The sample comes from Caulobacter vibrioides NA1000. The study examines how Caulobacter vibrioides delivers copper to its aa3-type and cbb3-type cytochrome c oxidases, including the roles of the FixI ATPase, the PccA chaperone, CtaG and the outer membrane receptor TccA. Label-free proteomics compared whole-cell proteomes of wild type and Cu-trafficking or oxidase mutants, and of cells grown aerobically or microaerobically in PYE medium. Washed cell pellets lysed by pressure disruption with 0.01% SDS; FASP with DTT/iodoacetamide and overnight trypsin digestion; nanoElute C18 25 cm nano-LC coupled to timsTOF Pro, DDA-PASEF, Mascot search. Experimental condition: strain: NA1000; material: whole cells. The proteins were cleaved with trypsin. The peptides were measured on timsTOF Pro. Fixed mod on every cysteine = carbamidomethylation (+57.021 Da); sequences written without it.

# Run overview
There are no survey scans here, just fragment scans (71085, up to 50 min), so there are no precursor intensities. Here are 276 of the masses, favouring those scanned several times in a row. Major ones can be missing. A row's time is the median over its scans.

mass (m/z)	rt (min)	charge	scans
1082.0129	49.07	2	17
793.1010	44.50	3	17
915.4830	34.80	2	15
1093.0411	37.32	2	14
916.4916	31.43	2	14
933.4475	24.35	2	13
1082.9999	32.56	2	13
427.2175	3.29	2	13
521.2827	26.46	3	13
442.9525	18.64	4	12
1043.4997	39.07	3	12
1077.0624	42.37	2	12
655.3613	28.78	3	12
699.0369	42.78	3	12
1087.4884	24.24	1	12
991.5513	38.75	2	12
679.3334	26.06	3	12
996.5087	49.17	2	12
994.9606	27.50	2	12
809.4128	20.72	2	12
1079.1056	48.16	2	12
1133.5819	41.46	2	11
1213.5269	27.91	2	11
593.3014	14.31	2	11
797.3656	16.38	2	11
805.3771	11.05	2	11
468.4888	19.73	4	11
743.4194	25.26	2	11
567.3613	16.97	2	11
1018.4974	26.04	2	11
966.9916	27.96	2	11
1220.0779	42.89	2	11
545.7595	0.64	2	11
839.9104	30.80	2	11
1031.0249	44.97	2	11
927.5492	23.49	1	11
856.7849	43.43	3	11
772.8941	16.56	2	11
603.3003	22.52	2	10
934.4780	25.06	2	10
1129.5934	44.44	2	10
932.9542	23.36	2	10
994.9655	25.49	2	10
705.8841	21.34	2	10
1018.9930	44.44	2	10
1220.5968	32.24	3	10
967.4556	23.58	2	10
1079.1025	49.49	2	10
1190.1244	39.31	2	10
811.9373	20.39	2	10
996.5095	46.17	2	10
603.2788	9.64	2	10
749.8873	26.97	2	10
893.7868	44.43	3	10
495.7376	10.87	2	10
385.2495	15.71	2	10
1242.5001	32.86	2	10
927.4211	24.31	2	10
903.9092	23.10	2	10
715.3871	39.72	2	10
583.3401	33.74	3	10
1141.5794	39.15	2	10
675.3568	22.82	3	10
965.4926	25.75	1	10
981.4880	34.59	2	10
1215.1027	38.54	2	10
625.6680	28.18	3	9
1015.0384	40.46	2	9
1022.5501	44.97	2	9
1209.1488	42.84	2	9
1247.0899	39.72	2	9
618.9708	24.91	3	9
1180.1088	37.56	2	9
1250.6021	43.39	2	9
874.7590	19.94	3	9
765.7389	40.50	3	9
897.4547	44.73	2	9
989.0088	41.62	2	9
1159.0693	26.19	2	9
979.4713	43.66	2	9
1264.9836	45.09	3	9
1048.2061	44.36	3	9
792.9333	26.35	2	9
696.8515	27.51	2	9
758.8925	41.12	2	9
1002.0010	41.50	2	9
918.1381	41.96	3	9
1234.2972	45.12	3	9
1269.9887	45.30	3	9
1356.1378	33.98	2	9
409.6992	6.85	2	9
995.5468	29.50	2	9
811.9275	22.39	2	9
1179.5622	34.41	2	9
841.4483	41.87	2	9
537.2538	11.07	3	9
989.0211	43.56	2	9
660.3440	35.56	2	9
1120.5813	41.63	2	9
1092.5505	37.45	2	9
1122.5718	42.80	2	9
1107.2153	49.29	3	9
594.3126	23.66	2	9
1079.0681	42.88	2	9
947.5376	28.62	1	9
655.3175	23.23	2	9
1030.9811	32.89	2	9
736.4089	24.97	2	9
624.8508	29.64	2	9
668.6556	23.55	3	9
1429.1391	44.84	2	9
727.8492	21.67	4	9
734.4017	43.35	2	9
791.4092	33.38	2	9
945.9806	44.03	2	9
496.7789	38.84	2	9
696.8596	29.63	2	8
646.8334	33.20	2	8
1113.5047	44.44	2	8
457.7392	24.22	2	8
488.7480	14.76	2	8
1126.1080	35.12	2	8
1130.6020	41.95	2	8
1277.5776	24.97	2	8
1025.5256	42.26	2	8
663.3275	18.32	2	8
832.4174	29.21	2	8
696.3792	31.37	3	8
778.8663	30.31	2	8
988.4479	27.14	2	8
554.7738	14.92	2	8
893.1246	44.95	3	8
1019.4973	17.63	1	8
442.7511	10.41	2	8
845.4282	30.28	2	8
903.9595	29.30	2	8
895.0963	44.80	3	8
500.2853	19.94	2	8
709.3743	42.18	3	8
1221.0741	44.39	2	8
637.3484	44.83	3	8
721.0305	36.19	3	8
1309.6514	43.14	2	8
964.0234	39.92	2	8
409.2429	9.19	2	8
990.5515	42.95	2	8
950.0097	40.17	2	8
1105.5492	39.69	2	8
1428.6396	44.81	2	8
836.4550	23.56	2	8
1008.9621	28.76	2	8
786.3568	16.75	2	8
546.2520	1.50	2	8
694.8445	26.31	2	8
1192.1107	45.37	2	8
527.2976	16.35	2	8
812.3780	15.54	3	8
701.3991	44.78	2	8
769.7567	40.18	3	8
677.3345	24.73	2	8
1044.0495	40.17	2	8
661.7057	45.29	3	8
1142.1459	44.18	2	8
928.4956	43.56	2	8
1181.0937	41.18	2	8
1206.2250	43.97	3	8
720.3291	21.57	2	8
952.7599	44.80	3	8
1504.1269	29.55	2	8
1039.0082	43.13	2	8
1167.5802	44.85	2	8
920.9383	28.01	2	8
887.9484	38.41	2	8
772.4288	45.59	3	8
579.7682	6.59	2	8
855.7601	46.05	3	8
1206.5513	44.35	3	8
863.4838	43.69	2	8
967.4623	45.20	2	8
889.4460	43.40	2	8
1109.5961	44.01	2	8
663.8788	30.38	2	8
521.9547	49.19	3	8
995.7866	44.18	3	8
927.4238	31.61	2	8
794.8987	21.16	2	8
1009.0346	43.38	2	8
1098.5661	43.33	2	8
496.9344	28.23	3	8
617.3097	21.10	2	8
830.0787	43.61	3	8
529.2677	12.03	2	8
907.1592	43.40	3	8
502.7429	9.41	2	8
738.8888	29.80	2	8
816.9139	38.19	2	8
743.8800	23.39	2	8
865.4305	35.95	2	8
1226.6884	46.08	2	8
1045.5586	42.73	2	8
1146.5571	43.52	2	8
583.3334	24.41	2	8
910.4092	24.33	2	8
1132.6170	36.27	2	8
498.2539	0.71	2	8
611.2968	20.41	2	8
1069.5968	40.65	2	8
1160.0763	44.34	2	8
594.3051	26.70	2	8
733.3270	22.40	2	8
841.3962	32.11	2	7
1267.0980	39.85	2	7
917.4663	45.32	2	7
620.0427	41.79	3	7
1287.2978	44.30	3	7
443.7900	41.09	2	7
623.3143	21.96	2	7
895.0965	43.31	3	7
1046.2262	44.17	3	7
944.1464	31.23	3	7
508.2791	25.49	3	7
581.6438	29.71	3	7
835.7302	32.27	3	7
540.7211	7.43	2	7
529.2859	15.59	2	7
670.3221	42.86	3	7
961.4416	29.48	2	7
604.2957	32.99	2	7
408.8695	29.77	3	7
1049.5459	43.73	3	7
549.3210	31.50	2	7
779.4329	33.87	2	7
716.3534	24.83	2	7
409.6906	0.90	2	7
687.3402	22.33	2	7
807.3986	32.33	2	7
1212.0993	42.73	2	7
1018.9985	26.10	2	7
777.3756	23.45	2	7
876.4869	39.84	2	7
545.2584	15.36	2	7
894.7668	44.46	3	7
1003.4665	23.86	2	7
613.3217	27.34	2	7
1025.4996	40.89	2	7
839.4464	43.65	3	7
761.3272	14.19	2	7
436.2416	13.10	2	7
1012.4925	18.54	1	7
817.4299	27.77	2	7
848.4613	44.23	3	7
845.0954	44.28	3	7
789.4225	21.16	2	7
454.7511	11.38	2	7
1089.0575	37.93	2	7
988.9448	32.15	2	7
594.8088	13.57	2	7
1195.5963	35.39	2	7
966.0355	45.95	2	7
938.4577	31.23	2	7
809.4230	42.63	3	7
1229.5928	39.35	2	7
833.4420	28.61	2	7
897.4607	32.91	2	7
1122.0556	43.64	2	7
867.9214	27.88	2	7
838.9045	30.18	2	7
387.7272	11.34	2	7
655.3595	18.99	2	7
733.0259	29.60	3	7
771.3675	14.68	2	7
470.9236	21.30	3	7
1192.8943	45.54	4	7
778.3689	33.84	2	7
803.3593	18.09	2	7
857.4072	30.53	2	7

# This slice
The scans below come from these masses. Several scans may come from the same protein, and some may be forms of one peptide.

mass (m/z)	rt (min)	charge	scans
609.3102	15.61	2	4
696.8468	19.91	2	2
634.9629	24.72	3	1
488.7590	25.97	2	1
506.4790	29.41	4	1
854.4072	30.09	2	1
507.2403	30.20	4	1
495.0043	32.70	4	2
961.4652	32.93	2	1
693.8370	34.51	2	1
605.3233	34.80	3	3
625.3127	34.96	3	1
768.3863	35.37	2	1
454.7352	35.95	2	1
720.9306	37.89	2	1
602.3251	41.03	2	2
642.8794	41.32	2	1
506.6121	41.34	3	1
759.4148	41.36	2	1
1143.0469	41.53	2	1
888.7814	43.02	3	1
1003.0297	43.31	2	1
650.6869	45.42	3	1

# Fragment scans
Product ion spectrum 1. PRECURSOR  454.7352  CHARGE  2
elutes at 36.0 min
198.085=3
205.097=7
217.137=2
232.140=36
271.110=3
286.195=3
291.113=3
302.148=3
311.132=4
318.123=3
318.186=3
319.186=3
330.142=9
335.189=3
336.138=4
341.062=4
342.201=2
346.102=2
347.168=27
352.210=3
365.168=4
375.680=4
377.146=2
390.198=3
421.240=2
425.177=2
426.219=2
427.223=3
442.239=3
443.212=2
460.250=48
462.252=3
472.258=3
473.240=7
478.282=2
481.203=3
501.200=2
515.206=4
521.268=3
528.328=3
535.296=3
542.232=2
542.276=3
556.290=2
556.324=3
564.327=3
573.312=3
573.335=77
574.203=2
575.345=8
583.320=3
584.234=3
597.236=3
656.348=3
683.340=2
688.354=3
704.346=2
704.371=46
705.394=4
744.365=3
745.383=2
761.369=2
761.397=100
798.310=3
Suggested sequence: FGMLLDGR
Assignment confidence: 99%
From: 5-dehydro-2-deoxygluconokinase IolC (iolC, A0A0H3C6B4)
Explained peaks: {"205.097": "b2+", "232.140": "y2+", "318.123": "b3-H2O+", "330.142": "y3-NH3+", "336.138": "b3+", "342.201": "int. LLD", "347.168": "y3+", "442.239": "y4-H2O+", "460.250": "y4+", "473.240": "int. MLLD", "573.335": "y5+", "704.371": "y6+", "744.365": "y7-NH3+", "761.397": "y7+"}

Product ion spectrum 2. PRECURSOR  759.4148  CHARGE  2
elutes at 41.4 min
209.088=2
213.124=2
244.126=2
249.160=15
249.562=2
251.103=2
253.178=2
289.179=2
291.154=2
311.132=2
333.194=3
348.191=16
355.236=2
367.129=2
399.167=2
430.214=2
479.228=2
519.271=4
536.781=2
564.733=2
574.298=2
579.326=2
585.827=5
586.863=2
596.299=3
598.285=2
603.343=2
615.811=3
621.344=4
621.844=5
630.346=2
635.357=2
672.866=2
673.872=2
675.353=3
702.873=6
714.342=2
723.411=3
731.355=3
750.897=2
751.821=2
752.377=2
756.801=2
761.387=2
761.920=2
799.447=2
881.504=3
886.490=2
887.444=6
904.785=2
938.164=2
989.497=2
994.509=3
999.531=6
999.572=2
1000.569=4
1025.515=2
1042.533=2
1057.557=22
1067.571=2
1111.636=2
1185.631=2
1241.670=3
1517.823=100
Suggested sequence: LYALGIRPDWWK
Assignment confidence: 99%
From: 5-dehydro-2-deoxygluconokinase IolC (iolC, A0A0H3C6B4)
Explained peaks: {"249.160": "a2+", "333.194": "y2+", "348.191": "b3+", "355.236": "int. ALGI", "399.167": "int. PDW", "519.271": "y3+", "585.827": "y9++", "621.344": "y10++", "621.844": "y10++ 13C", "702.873": "y11++", "731.355": "y5+", "750.897": "parent-NH3++", "887.444": "y6+", "999.572": "b9+", "1057.557": "y8+", "1185.631": "b10+", "1241.670": "y10+", "1517.823": "parent+"}

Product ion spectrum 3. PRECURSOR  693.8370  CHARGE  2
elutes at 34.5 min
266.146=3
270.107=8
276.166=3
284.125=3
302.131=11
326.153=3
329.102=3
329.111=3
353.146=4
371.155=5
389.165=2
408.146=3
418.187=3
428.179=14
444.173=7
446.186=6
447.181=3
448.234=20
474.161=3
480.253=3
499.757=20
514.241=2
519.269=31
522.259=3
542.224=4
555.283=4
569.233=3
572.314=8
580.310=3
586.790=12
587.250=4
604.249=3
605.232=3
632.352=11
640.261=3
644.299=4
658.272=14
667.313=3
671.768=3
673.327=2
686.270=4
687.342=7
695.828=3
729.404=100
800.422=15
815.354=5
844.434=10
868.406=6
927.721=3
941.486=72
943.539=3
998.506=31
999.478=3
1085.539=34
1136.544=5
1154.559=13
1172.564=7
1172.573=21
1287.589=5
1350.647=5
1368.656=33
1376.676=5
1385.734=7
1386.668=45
Suggested sequence: VDSSGPDPLACIR
Assignment confidence: 99%
From: Alpha2 macroglobulin domain-containing extracellular protein (CCNA_03686, A0A0H3CDR9)
Explained peaks: {"270.107": "int. GPD", "284.125": "b3-H2O+", "302.131": "b3+", "371.155": "b4-H2O+", "389.165": "b4+", "428.179": "b5-H2O+", "446.186": "b5+", "448.234": "y3+", "499.757": "y9++", "519.269": "y4+", "586.790": "y11++", "632.352": "y5+", "640.261": "b7-H2O+", "644.299": "y12++", "658.272": "b7+", "729.404": "y6+", "844.434": "y7+", "868.406": "b9+", "941.486": "y8+", "998.506": "y9+", "1085.539": "y10+", "1154.559": "y11-H2O+", "1172.573": "y11+", "1287.589": "y12+", "1386.668": "parent+"}

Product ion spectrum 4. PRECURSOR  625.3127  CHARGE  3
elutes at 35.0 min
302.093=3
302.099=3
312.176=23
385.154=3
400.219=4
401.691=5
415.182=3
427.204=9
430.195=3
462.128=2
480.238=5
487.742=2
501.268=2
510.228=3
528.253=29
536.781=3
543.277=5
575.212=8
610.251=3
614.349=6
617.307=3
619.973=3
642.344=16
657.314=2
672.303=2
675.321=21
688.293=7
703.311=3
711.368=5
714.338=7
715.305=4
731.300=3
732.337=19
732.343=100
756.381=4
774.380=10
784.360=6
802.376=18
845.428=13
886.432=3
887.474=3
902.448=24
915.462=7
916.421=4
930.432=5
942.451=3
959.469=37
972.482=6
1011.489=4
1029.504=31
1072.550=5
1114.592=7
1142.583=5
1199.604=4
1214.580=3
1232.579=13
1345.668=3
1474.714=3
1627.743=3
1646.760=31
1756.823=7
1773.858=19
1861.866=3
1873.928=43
Suggested sequence: VKGDELCLGGIGFTDHR
Assignment confidence: 99%
From: Alpha2 macroglobulin domain-containing extracellular protein (CCNA_03686, A0A0H3CDR9)
Explained peaks: {"302.099": "int. GDE", "312.176": "y2+", "400.219": "b4+", "401.691": "b7++", "415.182": "int. GDEL", "427.204": "y3+", "430.195": "int. KGDE", "480.238": "y9++", "528.253": "y4+", "536.781": "y10++", "614.349": "a6+", "642.344": "b6+", "657.314": "y5-H2O+", "675.321": "y5+", "714.338": "y6-H2O+", "732.343": "y6+", "774.380": "a7+", "784.360": "b7-H2O+", "802.376": "b7+", "845.428": "y7+", "902.448": "y8+", "915.462": "b8+", "942.451": "y9-NH3+", "959.469": "y9+", "972.482": "b9+", "1011.489": "b10-H2O+", "1029.504": "b10+", "1072.550": "y10+", "1114.592": "a11+", "1142.583": "b11+", "1199.604": "b12+", "1214.580": "y11-H2O+", "1232.579": "y11+", "1345.668": "y12+", "1474.714": "y13+", "1646.760": "y15+", "1873.928": "parent+"}

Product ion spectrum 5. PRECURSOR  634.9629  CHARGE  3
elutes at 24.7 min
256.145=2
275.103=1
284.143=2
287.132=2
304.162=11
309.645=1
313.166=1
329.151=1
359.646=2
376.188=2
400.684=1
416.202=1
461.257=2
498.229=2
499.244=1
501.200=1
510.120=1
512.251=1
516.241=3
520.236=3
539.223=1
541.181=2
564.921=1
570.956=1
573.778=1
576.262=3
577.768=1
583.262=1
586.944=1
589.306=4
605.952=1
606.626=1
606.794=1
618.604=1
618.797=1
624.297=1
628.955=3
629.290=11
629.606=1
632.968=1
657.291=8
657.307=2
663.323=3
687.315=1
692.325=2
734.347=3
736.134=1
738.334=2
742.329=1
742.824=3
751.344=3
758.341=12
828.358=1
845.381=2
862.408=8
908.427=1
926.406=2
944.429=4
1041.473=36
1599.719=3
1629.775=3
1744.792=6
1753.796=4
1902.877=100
Suggested sequence: none found

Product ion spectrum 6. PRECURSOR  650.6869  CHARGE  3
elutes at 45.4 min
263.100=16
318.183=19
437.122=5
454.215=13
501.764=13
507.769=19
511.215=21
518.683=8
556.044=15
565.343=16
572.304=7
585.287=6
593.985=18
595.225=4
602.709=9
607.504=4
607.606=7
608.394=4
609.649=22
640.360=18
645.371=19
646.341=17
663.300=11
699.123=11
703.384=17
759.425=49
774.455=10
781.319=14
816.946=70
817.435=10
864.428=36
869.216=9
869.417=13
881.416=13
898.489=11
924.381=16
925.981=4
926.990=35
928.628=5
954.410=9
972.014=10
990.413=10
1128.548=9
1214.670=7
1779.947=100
Suggested sequence: VAFDIDYRPVLWGLTGK
Assignment confidence: 90%
From: 5-dehydro-2-deoxygluconokinase IolC (iolC, A0A0H3C6B4)
Explained peaks: {"318.183": "b3+", "593.985": "y15+++", "645.371": "y11++", "759.425": "y13++", "774.455": "y7+", "816.946": "y14++", "925.981": "y16++", "1779.947": "y15+"}

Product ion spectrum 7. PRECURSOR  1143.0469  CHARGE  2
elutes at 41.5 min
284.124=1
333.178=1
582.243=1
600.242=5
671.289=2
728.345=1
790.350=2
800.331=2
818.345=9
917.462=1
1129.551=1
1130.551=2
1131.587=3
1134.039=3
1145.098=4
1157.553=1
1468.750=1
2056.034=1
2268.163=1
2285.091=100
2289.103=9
Suggested sequence: GPEGCVAFPGAIPDALDEGVSAR
Assignment confidence: 90%
From: 5-dehydro-2-deoxygluconokinase IolC (iolC, A0A0H3C6B4)
Explained peaks: {"284.124": "b3+", "582.243": "b6-H2O+", "600.242": "b6+", "671.289": "b7+", "790.350": "a8+", "800.331": "b8-H2O+", "818.345": "b8+", "917.462": "y9+", "1129.551": "y11+", "1130.551": "y11+ 13C", "1134.039": "parent-H2O++", "2285.091": "parent+"}

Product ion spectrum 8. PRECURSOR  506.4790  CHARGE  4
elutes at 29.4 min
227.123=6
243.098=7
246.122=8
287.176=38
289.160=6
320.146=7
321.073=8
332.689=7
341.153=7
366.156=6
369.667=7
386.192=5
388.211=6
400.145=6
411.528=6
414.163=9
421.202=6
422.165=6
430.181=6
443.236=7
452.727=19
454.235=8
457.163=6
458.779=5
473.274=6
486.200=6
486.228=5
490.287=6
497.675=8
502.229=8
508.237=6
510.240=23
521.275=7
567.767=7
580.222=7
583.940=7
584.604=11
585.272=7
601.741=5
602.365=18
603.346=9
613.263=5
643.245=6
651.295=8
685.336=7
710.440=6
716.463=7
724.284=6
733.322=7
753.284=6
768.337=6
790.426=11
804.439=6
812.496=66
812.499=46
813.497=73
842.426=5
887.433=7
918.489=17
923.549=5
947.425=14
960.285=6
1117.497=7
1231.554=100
Suggested sequence: CLAFYHPDDESDLRER
Assignment confidence: 90%
From: 5-dehydro-2-deoxygluconokinase IolC (iolC, A0A0H3C6B4)
Explained peaks: {"287.176": "y4++", "388.211": "y6++", "443.236": "y3-NH3+", "452.727": "y7++", "502.229": "parent-NH3++++", "510.240": "y8++", "583.940": "y14+++", "1231.554": "y10+"}

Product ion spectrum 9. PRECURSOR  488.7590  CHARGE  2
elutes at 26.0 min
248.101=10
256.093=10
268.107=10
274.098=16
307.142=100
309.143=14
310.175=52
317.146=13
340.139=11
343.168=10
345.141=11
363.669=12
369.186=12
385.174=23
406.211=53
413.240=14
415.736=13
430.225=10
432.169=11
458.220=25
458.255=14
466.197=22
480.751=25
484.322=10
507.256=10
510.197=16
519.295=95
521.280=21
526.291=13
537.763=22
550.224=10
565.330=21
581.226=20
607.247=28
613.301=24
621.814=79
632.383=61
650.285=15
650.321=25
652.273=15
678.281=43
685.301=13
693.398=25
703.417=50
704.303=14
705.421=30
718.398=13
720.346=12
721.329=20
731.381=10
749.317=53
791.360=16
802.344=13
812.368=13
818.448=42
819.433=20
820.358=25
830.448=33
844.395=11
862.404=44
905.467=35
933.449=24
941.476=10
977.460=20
Suggested sequence: ASDALLVCK
Assignment confidence: 99%
From: 5-dehydro-2-deoxygluconokinase IolC (iolC, A0A0H3C6B4)
Explained peaks: {"256.093": "b3-H2O+", "307.142": "y2+", "317.146": "a4+", "345.141": "b4+", "406.211": "y3+", "413.240": "int. DALL", "458.220": "b5+", "519.295": "y4+", "632.383": "y5+", "703.417": "y6+", "818.448": "y7+", "905.467": "y8+"}

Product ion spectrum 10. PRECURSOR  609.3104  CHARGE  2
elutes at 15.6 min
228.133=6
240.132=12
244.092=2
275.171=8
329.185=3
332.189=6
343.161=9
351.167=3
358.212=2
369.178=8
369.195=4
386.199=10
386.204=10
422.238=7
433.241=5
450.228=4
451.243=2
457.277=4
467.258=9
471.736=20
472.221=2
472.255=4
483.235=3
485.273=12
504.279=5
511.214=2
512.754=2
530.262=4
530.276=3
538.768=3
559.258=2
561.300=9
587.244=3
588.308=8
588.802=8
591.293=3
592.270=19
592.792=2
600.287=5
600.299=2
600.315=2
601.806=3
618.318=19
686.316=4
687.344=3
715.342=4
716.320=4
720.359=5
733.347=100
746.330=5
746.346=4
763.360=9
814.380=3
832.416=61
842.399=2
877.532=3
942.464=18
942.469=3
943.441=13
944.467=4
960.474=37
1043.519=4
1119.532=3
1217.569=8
Suggested sequence: GTVQVN[Deamidated]GGATGQK
Assignment confidence: 99%
From: Alpha2 macroglobulin domain-containing extracellular protein (CCNA_03686, A0A0H3CDR9)
Explained peaks: {"228.133": "int. VQ", "240.132": "b3-H2O+", "275.171": "y2+", "332.189": "y3+", "343.161": "int. QVN[Deamidated]", "358.212": "a4+", "369.178": "b4-NH3+", "386.204": "b4+", "433.241": "y4+", "457.277": "a5+", "467.258": "b5-H2O+", "471.736": "y10-H2O++", "472.221": "y10-NH3++", "485.273": "b5+", "504.279": "y5+", "530.276": "y11++", "561.300": "y6+", "600.299": "b6+", "600.315": "y7-H2O+", "618.318": "y7+", "715.342": "y8-H2O+", "716.320": "y8-NH3+", "733.347": "y8+", "832.416": "y9+", "942.464": "y10-H2O+", "943.441": "b11+", "960.474": "y10+"}

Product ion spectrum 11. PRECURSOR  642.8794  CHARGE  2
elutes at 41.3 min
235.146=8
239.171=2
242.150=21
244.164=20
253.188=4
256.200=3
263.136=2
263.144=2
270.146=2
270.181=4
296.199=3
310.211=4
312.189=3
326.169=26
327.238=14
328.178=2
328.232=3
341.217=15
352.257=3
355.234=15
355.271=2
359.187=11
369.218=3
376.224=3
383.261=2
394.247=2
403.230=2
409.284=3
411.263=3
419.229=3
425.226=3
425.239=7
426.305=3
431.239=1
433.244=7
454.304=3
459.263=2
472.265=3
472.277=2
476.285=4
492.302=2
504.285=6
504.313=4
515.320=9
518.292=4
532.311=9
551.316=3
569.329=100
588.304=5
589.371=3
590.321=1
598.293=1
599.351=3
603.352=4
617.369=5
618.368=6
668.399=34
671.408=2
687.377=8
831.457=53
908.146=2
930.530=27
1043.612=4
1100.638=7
Suggested sequence: ALGLVYVPIDPK
Assignment confidence: 99%
From: Alpha2 macroglobulin domain-containing extracellular protein (CCNA_03686, A0A0H3CDR9)
Explained peaks: {"242.150": "b3+", "244.164": "y2+", "270.181": "int. GLV", "310.211": "int. VPI", "326.169": "int. PID", "327.238": "a4+", "355.234": "b4+", "376.224": "int. LVY", "425.239": "int. VPID", "426.305": "a5+", "433.244": "int. GLVY", "454.304": "b5+", "459.263": "int. VYVP", "472.277": "y4+", "551.316": "y5-H2O+", "569.329": "y5+", "589.371": "a6+", "599.351": "b6-H2O+", "617.369": "b6+", "668.399": "y6+", "831.457": "y7+", "930.530": "y8+", "1043.612": "y9+", "1100.638": "y10+"}

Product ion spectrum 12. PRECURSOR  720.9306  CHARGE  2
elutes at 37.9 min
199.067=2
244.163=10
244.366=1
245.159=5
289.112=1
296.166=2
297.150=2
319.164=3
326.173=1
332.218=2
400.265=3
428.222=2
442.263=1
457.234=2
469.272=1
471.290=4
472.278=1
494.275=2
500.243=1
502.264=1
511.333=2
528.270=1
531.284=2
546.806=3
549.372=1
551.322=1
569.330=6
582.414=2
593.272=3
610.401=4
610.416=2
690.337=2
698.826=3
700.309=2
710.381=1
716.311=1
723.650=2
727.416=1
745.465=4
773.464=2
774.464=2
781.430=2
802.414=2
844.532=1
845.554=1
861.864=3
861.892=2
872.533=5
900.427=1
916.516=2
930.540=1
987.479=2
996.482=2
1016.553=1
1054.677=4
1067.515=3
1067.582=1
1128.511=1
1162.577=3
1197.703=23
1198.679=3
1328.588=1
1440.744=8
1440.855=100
Compared with scan 11, this peptide measures about 156.10 Da heavier. Shared peaks include scan 11's y2+, y4+, y5+ and y8+. Moved by the same mass: scan 11's b4+ to 511.333 (b5+ here), b5+ to 610.401 (b6+ here), b6+ to 773.464 (b7+ here).
Suggested sequence: RALGLVYVPIDPK
Assignment confidence: 98%
From: Alpha2 macroglobulin domain-containing extracellular protein (CCNA_03686, A0A0H3CDR9)
Explained peaks: {"244.163": "y2+", "326.173": "int. PID", "472.278": "y4+", "511.333": "b5+", "551.322": "y5-H2O+", "569.330": "y5+", "610.401": "b6+", "745.465": "a7+", "773.464": "b7+", "872.533": "b8+", "930.540": "y8+", "1197.703": "b11+", "1440.855": "parent+"}

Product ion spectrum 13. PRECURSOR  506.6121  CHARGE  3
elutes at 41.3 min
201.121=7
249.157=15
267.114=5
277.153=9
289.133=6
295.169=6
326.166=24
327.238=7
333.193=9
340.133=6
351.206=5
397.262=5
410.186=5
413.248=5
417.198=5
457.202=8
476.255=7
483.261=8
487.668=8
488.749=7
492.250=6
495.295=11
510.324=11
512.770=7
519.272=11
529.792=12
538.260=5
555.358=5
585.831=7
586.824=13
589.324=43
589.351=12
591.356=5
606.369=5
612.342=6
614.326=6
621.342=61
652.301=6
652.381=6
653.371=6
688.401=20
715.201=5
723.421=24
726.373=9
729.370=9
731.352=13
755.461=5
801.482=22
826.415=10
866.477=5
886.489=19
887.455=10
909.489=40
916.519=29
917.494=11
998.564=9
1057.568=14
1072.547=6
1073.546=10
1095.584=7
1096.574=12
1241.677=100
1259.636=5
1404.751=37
Same neutral mass as scan 2, in a different charge state and at about the same time. The peaks in common include scan 2's y2+, y3+, y5+, y6+, y8+, y9++, y10+ and y10++.
Suggested sequence: LYALGIRPDWWK
Assignment confidence: 99%
From: 5-dehydro-2-deoxygluconokinase IolC (iolC, A0A0H3C6B4)
Explained peaks: {"249.157": "a2+", "277.153": "b2+", "333.193": "y2+", "492.250": "y7-NH3++", "519.272": "y3+", "585.831": "y9++", "612.342": "y10-H2O++", "621.342": "y10++", "731.352": "y5+", "887.455": "y6+", "1057.568": "y8+", "1241.677": "y10+", "1404.751": "y11+"}

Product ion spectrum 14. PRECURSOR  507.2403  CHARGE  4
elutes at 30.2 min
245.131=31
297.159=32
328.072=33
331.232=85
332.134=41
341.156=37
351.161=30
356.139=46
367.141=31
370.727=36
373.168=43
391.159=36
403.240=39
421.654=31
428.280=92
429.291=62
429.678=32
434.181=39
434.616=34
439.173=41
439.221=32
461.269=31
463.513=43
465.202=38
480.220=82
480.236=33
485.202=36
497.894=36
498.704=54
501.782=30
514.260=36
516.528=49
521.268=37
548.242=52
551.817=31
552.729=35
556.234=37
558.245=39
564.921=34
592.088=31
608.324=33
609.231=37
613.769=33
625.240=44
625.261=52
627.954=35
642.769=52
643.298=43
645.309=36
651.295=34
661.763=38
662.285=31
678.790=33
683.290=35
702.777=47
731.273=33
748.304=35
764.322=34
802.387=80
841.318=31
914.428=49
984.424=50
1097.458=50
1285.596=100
Suggested sequence: WWHDVQMKDEDQPIAK
Assignment confidence: 90%
From: Alpha2 macroglobulin domain-containing extracellular protein (CCNA_03686, A0A0H3CDR9)
Explained peaks: {"331.232": "y3+", "373.168": "b2+", "428.280": "y4+", "613.769": "b9++", "625.261": "b4+", "643.298": "y11-NH3++", "1285.596": "y11-NH3+"}

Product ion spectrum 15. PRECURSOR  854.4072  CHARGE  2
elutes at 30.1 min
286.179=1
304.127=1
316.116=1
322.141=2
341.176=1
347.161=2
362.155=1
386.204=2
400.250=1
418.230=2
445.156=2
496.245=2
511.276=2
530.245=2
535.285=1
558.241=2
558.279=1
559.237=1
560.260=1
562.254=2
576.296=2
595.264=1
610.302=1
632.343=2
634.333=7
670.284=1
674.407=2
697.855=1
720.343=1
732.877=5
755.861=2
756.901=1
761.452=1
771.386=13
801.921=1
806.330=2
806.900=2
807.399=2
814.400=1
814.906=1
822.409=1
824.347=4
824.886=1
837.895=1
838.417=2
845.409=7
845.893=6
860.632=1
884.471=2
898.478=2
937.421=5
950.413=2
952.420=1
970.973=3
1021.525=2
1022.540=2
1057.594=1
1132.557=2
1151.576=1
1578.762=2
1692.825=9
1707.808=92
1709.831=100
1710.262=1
Suggested sequence: EDAELEHIHWATTR
Assignment confidence: 99%
From: 5-dehydro-2-deoxygluconokinase IolC (iolC, A0A0H3C6B4)
Explained peaks: {"316.116": "b3+", "445.156": "b4+", "511.276": "y8++", "530.245": "a5+", "558.241": "b5+", "632.343": "y10++", "634.333": "y5+", "771.386": "y6+", "806.330": "b7-H2O+", "824.347": "b7+", "845.409": "parent-H2O++", "845.893": "parent-NH3++", "884.471": "y7+", "937.421": "b8+", "1021.525": "y8+", "1132.557": "y9-H2O+", "1578.762": "y13+", "1707.808": "parent+"}

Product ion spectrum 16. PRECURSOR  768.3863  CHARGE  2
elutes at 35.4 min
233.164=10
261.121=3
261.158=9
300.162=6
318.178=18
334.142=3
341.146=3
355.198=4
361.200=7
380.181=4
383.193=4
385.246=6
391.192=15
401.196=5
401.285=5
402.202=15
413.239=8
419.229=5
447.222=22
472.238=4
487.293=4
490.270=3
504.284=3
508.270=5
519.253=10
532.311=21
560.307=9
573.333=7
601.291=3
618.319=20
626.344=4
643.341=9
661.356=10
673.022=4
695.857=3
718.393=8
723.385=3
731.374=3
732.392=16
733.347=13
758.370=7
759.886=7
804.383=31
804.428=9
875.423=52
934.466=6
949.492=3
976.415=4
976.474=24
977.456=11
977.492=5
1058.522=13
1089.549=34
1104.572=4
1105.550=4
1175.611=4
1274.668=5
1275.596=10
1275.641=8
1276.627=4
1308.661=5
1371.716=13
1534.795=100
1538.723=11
Suggested sequence: FLGELTAADVQESR
Assignment confidence: 99%
From: Alpha2 macroglobulin domain-containing extracellular protein (CCNA_03686, A0A0H3CDR9)
Explained peaks: {"233.164": "a2+", "261.158": "b2+", "318.178": "b3+", "391.192": "y3+", "413.239": "int. LGEL", "419.229": "a4+", "447.222": "b4+", "519.253": "y4+", "532.311": "a5+", "560.307": "b5+", "601.291": "y5-NH3+", "618.319": "y5+", "643.341": "b6-H2O+", "661.356": "b6+", "732.392": "b7+", "733.347": "y6+", "759.886": "parent-NH3++", "804.383": "y7+", "875.423": "y8+", "976.474": "y9+", "1089.549": "y10+", "1275.596": "y12+"}

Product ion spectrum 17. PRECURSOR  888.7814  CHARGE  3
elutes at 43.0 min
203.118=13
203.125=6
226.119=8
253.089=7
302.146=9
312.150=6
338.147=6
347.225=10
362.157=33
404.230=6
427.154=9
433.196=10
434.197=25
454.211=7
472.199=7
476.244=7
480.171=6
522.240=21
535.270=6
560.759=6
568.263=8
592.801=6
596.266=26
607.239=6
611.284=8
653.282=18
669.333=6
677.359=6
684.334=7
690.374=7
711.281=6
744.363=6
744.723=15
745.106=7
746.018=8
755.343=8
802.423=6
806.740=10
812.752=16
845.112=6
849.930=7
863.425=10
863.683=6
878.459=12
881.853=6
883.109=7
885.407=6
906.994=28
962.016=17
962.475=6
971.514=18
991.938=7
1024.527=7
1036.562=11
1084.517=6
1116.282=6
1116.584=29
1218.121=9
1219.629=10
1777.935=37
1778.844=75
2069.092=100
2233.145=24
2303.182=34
Suggested sequence: MVMAYGAQGDLAVLDLDRSPVDLSK
Assignment confidence: 90%
From: Alpha2 macroglobulin domain-containing extracellular protein (CCNA_03686, A0A0H3CDR9)
Explained peaks: {"203.118": "a2+", "347.225": "y3+", "362.157": "b3+", "433.196": "b4+", "568.263": "a5+", "596.266": "b5+", "653.282": "b6+", "845.112": "y24+++", "883.109": "parent-NH3+++", "906.994": "y17++", "962.016": "y18-H2O++", "1116.584": "y21++", "2069.092": "y20+", "2303.182": "y22+"}

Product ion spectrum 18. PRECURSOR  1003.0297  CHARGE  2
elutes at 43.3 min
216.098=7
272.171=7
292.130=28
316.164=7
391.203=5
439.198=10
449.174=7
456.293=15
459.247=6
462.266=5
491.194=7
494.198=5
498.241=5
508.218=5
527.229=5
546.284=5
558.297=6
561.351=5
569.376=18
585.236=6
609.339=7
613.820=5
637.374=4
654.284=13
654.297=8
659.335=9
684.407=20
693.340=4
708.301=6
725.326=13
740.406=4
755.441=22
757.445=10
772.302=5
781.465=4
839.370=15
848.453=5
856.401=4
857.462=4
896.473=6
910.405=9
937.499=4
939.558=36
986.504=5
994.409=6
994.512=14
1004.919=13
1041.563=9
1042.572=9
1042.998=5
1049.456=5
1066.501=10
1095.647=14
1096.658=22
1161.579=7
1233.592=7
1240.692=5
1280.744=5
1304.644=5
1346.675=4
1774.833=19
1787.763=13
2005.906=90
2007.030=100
Suggested sequence: YQFSQANAGVALADIALPR
Assignment confidence: 99%
From: Alpha2 macroglobulin domain-containing extracellular protein (CCNA_03686, A0A0H3CDR9)
Explained peaks: {"272.171": "y2+", "292.130": "b2+", "439.198": "b3+", "456.293": "y4+", "508.218": "b4-H2O+", "569.376": "y5+", "654.284": "b5+", "684.407": "y6+", "708.301": "b6-NH3+", "725.326": "b6+", "740.406": "y15++", "755.441": "y7+", "839.370": "b7+", "848.453": "y17-H2O++", "857.462": "y17++", "910.405": "b8+", "939.558": "y9+", "994.512": "parent-NH3++", "1049.456": "b10-NH3+", "1066.501": "b10+", "1095.647": "y11+", "1233.592": "b12-NH3+", "1280.744": "y13+", "1304.644": "b13-NH3+"}

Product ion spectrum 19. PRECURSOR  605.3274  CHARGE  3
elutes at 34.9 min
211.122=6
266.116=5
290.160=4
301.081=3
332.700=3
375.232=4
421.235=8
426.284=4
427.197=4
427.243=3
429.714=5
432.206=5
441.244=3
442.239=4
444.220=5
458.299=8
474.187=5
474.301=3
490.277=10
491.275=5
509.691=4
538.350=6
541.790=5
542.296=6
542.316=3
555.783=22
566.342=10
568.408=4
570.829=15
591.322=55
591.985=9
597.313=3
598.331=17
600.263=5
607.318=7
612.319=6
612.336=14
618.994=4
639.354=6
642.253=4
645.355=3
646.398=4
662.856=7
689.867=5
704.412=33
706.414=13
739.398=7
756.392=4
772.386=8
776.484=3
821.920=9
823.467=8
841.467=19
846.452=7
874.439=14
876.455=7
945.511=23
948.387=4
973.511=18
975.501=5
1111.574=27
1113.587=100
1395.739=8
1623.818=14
Suggested sequence: GIYRPGETVHLTAMIR
Assignment confidence: 90%
From: Alpha2 macroglobulin domain-containing extracellular protein (CCNA_03686, A0A0H3CDR9)
Explained peaks: {"421.235": "y7++", "490.277": "b4+", "555.783": "b10++", "591.322": "y5+", "612.336": "b11++", "662.856": "b12++", "689.867": "b13-NH3++", "704.412": "y6+", "823.467": "y7-H2O+", "841.467": "y7+", "846.452": "a8+", "874.439": "b8+", "945.511": "a9+", "973.511": "b9+", "1395.739": "b13+"}

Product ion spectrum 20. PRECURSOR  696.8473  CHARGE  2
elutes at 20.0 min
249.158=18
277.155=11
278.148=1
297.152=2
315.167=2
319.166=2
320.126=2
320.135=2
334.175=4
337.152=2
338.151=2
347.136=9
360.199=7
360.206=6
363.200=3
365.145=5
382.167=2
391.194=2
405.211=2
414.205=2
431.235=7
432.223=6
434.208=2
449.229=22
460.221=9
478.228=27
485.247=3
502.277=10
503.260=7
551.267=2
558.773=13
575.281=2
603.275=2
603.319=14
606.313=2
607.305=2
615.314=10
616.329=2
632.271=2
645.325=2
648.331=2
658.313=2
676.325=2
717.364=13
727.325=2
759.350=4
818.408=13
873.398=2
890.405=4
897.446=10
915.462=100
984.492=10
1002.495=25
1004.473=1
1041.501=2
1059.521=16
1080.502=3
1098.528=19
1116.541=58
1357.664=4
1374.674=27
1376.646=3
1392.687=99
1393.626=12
Suggested sequence: YLGGSPTNTAAGGAR
Assignment confidence: 99%
From: 5-dehydro-2-deoxygluconokinase IolC (iolC, A0A0H3C6B4)
Explained peaks: {"249.158": "a2+", "277.155": "b2+", "315.167": "int. LGGS", "334.175": "b3+", "360.199": "y4+", "363.200": "a4+", "391.194": "b4+", "414.205": "y5-NH3+", "431.235": "y5+", "449.229": "y10-H2O++", "460.221": "b5-H2O+", "478.228": "b5+", "485.247": "y6-NH3+", "502.277": "y6+", "558.773": "y13++", "575.281": "b6+", "603.319": "y7+", "606.313": "y14-H2O++", "615.314": "y14++", "648.331": "a7+", "658.313": "b7-H2O+", "676.325": "b7+", "717.364": "y8+", "818.408": "y9+", "873.398": "b9-H2O+", "897.446": "y10-H2O+", "915.462": "y10+", "984.492": "y11-H2O+", "1002.495": "y11+", "1041.501": "y12-H2O+", "1059.521": "y12+", "1098.528": "y13-H2O+", "1116.541": "y13+", "1392.687": "parent+"}

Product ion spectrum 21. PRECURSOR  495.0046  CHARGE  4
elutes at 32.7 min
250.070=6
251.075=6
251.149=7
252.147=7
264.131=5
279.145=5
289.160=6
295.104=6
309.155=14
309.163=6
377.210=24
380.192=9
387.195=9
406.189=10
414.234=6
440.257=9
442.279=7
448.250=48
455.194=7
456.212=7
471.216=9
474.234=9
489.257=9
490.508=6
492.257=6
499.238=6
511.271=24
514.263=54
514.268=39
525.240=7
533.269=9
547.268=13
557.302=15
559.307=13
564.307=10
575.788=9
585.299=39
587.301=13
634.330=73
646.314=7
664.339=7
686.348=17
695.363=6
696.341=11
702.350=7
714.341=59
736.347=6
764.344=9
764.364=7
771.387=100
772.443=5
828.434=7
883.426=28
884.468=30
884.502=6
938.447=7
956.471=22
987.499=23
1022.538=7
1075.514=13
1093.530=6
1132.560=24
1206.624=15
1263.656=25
Against scan 15, this peptide measures about 269.19 Da heavier. The peaks in common include scan 15's y5+, y6+, y7+ and y8++. Shifted by that mass: that scan's b3+ to 585.299 (b5+ here), b4+ to 714.341 (b6+ here), b7+ to 1093.530 (b9+ here), b8+ to 1206.624 (b10+ here).
Suggested sequence: LREDAELEHIHWATTR
Assignment confidence: 99%
From: 5-dehydro-2-deoxygluconokinase IolC (iolC, A0A0H3C6B4)
Explained peaks: {"251.149": "int. HI", "309.155": "y5-NH3++", "377.210": "y3+", "380.192": "int. LEH", "448.250": "y4+", "490.508": "parent-H2O++++", "511.271": "y8++", "514.263": "b4+", "547.268": "b9++", "557.302": "a5+", "575.788": "y9++", "585.299": "b5+", "634.330": "y5+", "686.348": "a6+", "696.341": "b6-H2O+", "714.341": "b6+", "771.387": "y6+", "884.468": "y7+", "938.447": "b8-H2O+", "956.471": "b8+", "1075.514": "b9-H2O+", "1093.530": "b9+", "1132.560": "y9-H2O+", "1206.624": "b10+", "1263.656": "y10+"}

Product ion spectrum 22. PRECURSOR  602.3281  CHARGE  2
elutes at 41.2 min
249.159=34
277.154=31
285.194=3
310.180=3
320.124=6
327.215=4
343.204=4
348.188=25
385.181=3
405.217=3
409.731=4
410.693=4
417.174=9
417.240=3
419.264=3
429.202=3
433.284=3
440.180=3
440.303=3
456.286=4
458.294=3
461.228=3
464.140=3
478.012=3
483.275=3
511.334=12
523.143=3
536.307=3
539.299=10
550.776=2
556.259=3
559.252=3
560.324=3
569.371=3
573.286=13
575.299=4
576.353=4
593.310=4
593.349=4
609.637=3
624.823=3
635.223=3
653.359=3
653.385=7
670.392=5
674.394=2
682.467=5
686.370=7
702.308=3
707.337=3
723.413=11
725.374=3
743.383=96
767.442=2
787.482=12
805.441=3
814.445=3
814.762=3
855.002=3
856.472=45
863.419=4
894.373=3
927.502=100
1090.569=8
Against scan 13, the neutral mass is about 314.17 Da lighter. The peaks in common include scan 13's b2+. Moved by the same mass: that scan's y5+ to 417.174 (y3+ here), y6+ to 573.286 (y4+ here), y8+ to 743.383 (y6+ here), y10+ to 927.502 (y8+ here), y11+ to 1090.569 (y9+ here).
Suggested sequence: LYALGIRPDW
Assignment confidence: 99%
From: 5-dehydro-2-deoxygluconokinase IolC (iolC, A0A0H3C6B4)
Explained peaks: {"249.159": "a2+", "277.154": "b2+", "320.124": "y2+", "327.215": "int. GIR", "348.188": "b3+", "417.174": "y3+", "556.259": "y4-NH3+", "573.286": "y4+", "686.370": "y5+", "725.374": "y6-H2O+", "743.383": "y6+", "787.482": "b7+", "856.472": "y7+", "927.502": "y8+", "1090.569": "y9+"}

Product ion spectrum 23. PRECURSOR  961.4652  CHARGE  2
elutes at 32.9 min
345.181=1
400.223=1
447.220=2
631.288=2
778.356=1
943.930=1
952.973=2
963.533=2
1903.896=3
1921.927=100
Suggested sequence: FLGELTAADVQESRDDR
Assignment confidence: 60%
Not ruled out: other (40%)
From: Alpha2 macroglobulin domain-containing extracellular protein (CCNA_03686, A0A0H3CDR9), if the peptide is right
Explained peaks: {"447.220": "b4+", "631.288": "y11++", "1921.927": "parent+"}

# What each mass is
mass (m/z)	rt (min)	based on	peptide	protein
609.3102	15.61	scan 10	GTVQVN[Deamidated]GGATGQK	Alpha2 macroglobulin domain-containing extracellular protein (A0A0H3CDR9)
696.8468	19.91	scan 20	YLGGSPTNTAAGGAR	iolC
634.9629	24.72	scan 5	unassigned	-
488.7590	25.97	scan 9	ASDALLVCK	iolC
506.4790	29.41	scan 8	CLAFYHPDDESDLRER	iolC
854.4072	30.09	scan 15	EDAELEHIHWATTR	iolC
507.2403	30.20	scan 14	WWHDVQMKDEDQPIAK	Alpha2 macroglobulin domain-containing extracellular protein (A0A0H3CDR9)
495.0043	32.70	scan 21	LREDAELEHIHWATTR	iolC
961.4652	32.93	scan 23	FLGELTAADVQESRDDR (uncertain)	Alpha2 macroglobulin domain-containing extracellular protein (A0A0H3CDR9), if the peptide is right
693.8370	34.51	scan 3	VDSSGPDPLACIR	Alpha2 macroglobulin domain-containing extracellular protein (A0A0H3CDR9)
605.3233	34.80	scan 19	GIYRPGETVHLTAMIR	Alpha2 macroglobulin domain-containing extracellular protein (A0A0H3CDR9)
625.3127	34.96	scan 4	VKGDELCLGGIGFTDHR	Alpha2 macroglobulin domain-containing extracellular protein (A0A0H3CDR9)
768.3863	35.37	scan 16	FLGELTAADVQESR	Alpha2 macroglobulin domain-containing extracellular protein (A0A0H3CDR9)
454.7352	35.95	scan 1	FGMLLDGR	iolC
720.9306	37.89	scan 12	RALGLVYVPIDPK	Alpha2 macroglobulin domain-containing extracellular protein (A0A0H3CDR9)
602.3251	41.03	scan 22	LYALGIRPDW	iolC
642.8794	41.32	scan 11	ALGLVYVPIDPK	Alpha2 macroglobulin domain-containing extracellular protein (A0A0H3CDR9)
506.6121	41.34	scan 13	LYALGIRPDWWK	iolC
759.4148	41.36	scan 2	LYALGIRPDWWK	iolC
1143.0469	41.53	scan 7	GPEGCVAFPGAIPDALDEGVSAR	iolC
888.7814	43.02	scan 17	MVMAYGAQGDLAVLDLDRSPVDLSK	Alpha2 macroglobulin domain-containing extracellular protein (A0A0H3CDR9)
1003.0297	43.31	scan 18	YQFSQANAGVALADIALPR	Alpha2 macroglobulin domain-containing extracellular protein (A0A0H3CDR9)
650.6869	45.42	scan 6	VAFDIDYRPVLWGLTGK	iolC

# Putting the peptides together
- Scans 1, 2, 6, 7, 8, 9, 13, 15, 20, 21 and 22: 10 peptides of 5-dehydro-2-deoxygluconokinase IolC (iolC, A0A0H3C6B4). These scans cover residues 38-52, 167-183, 236-244, 246-268, 341-356, 410-417, 468-483 and 526-537 of its 642 residues.
- Scans 3, 4, 10, 11, 12, 14, 16, 17, 18 and 19: 10 peptides of Alpha2 macroglobulin domain-containing extracellular protein (CCNA_03686, A0A0H3CDR9). These scans cover residues 113-125, 154-170, 276-288, 406-430, 459-474, 501-519, 889-901, 1373-1388 and 1613-1626 of its 1686 residues. Scan 23 may belong here too.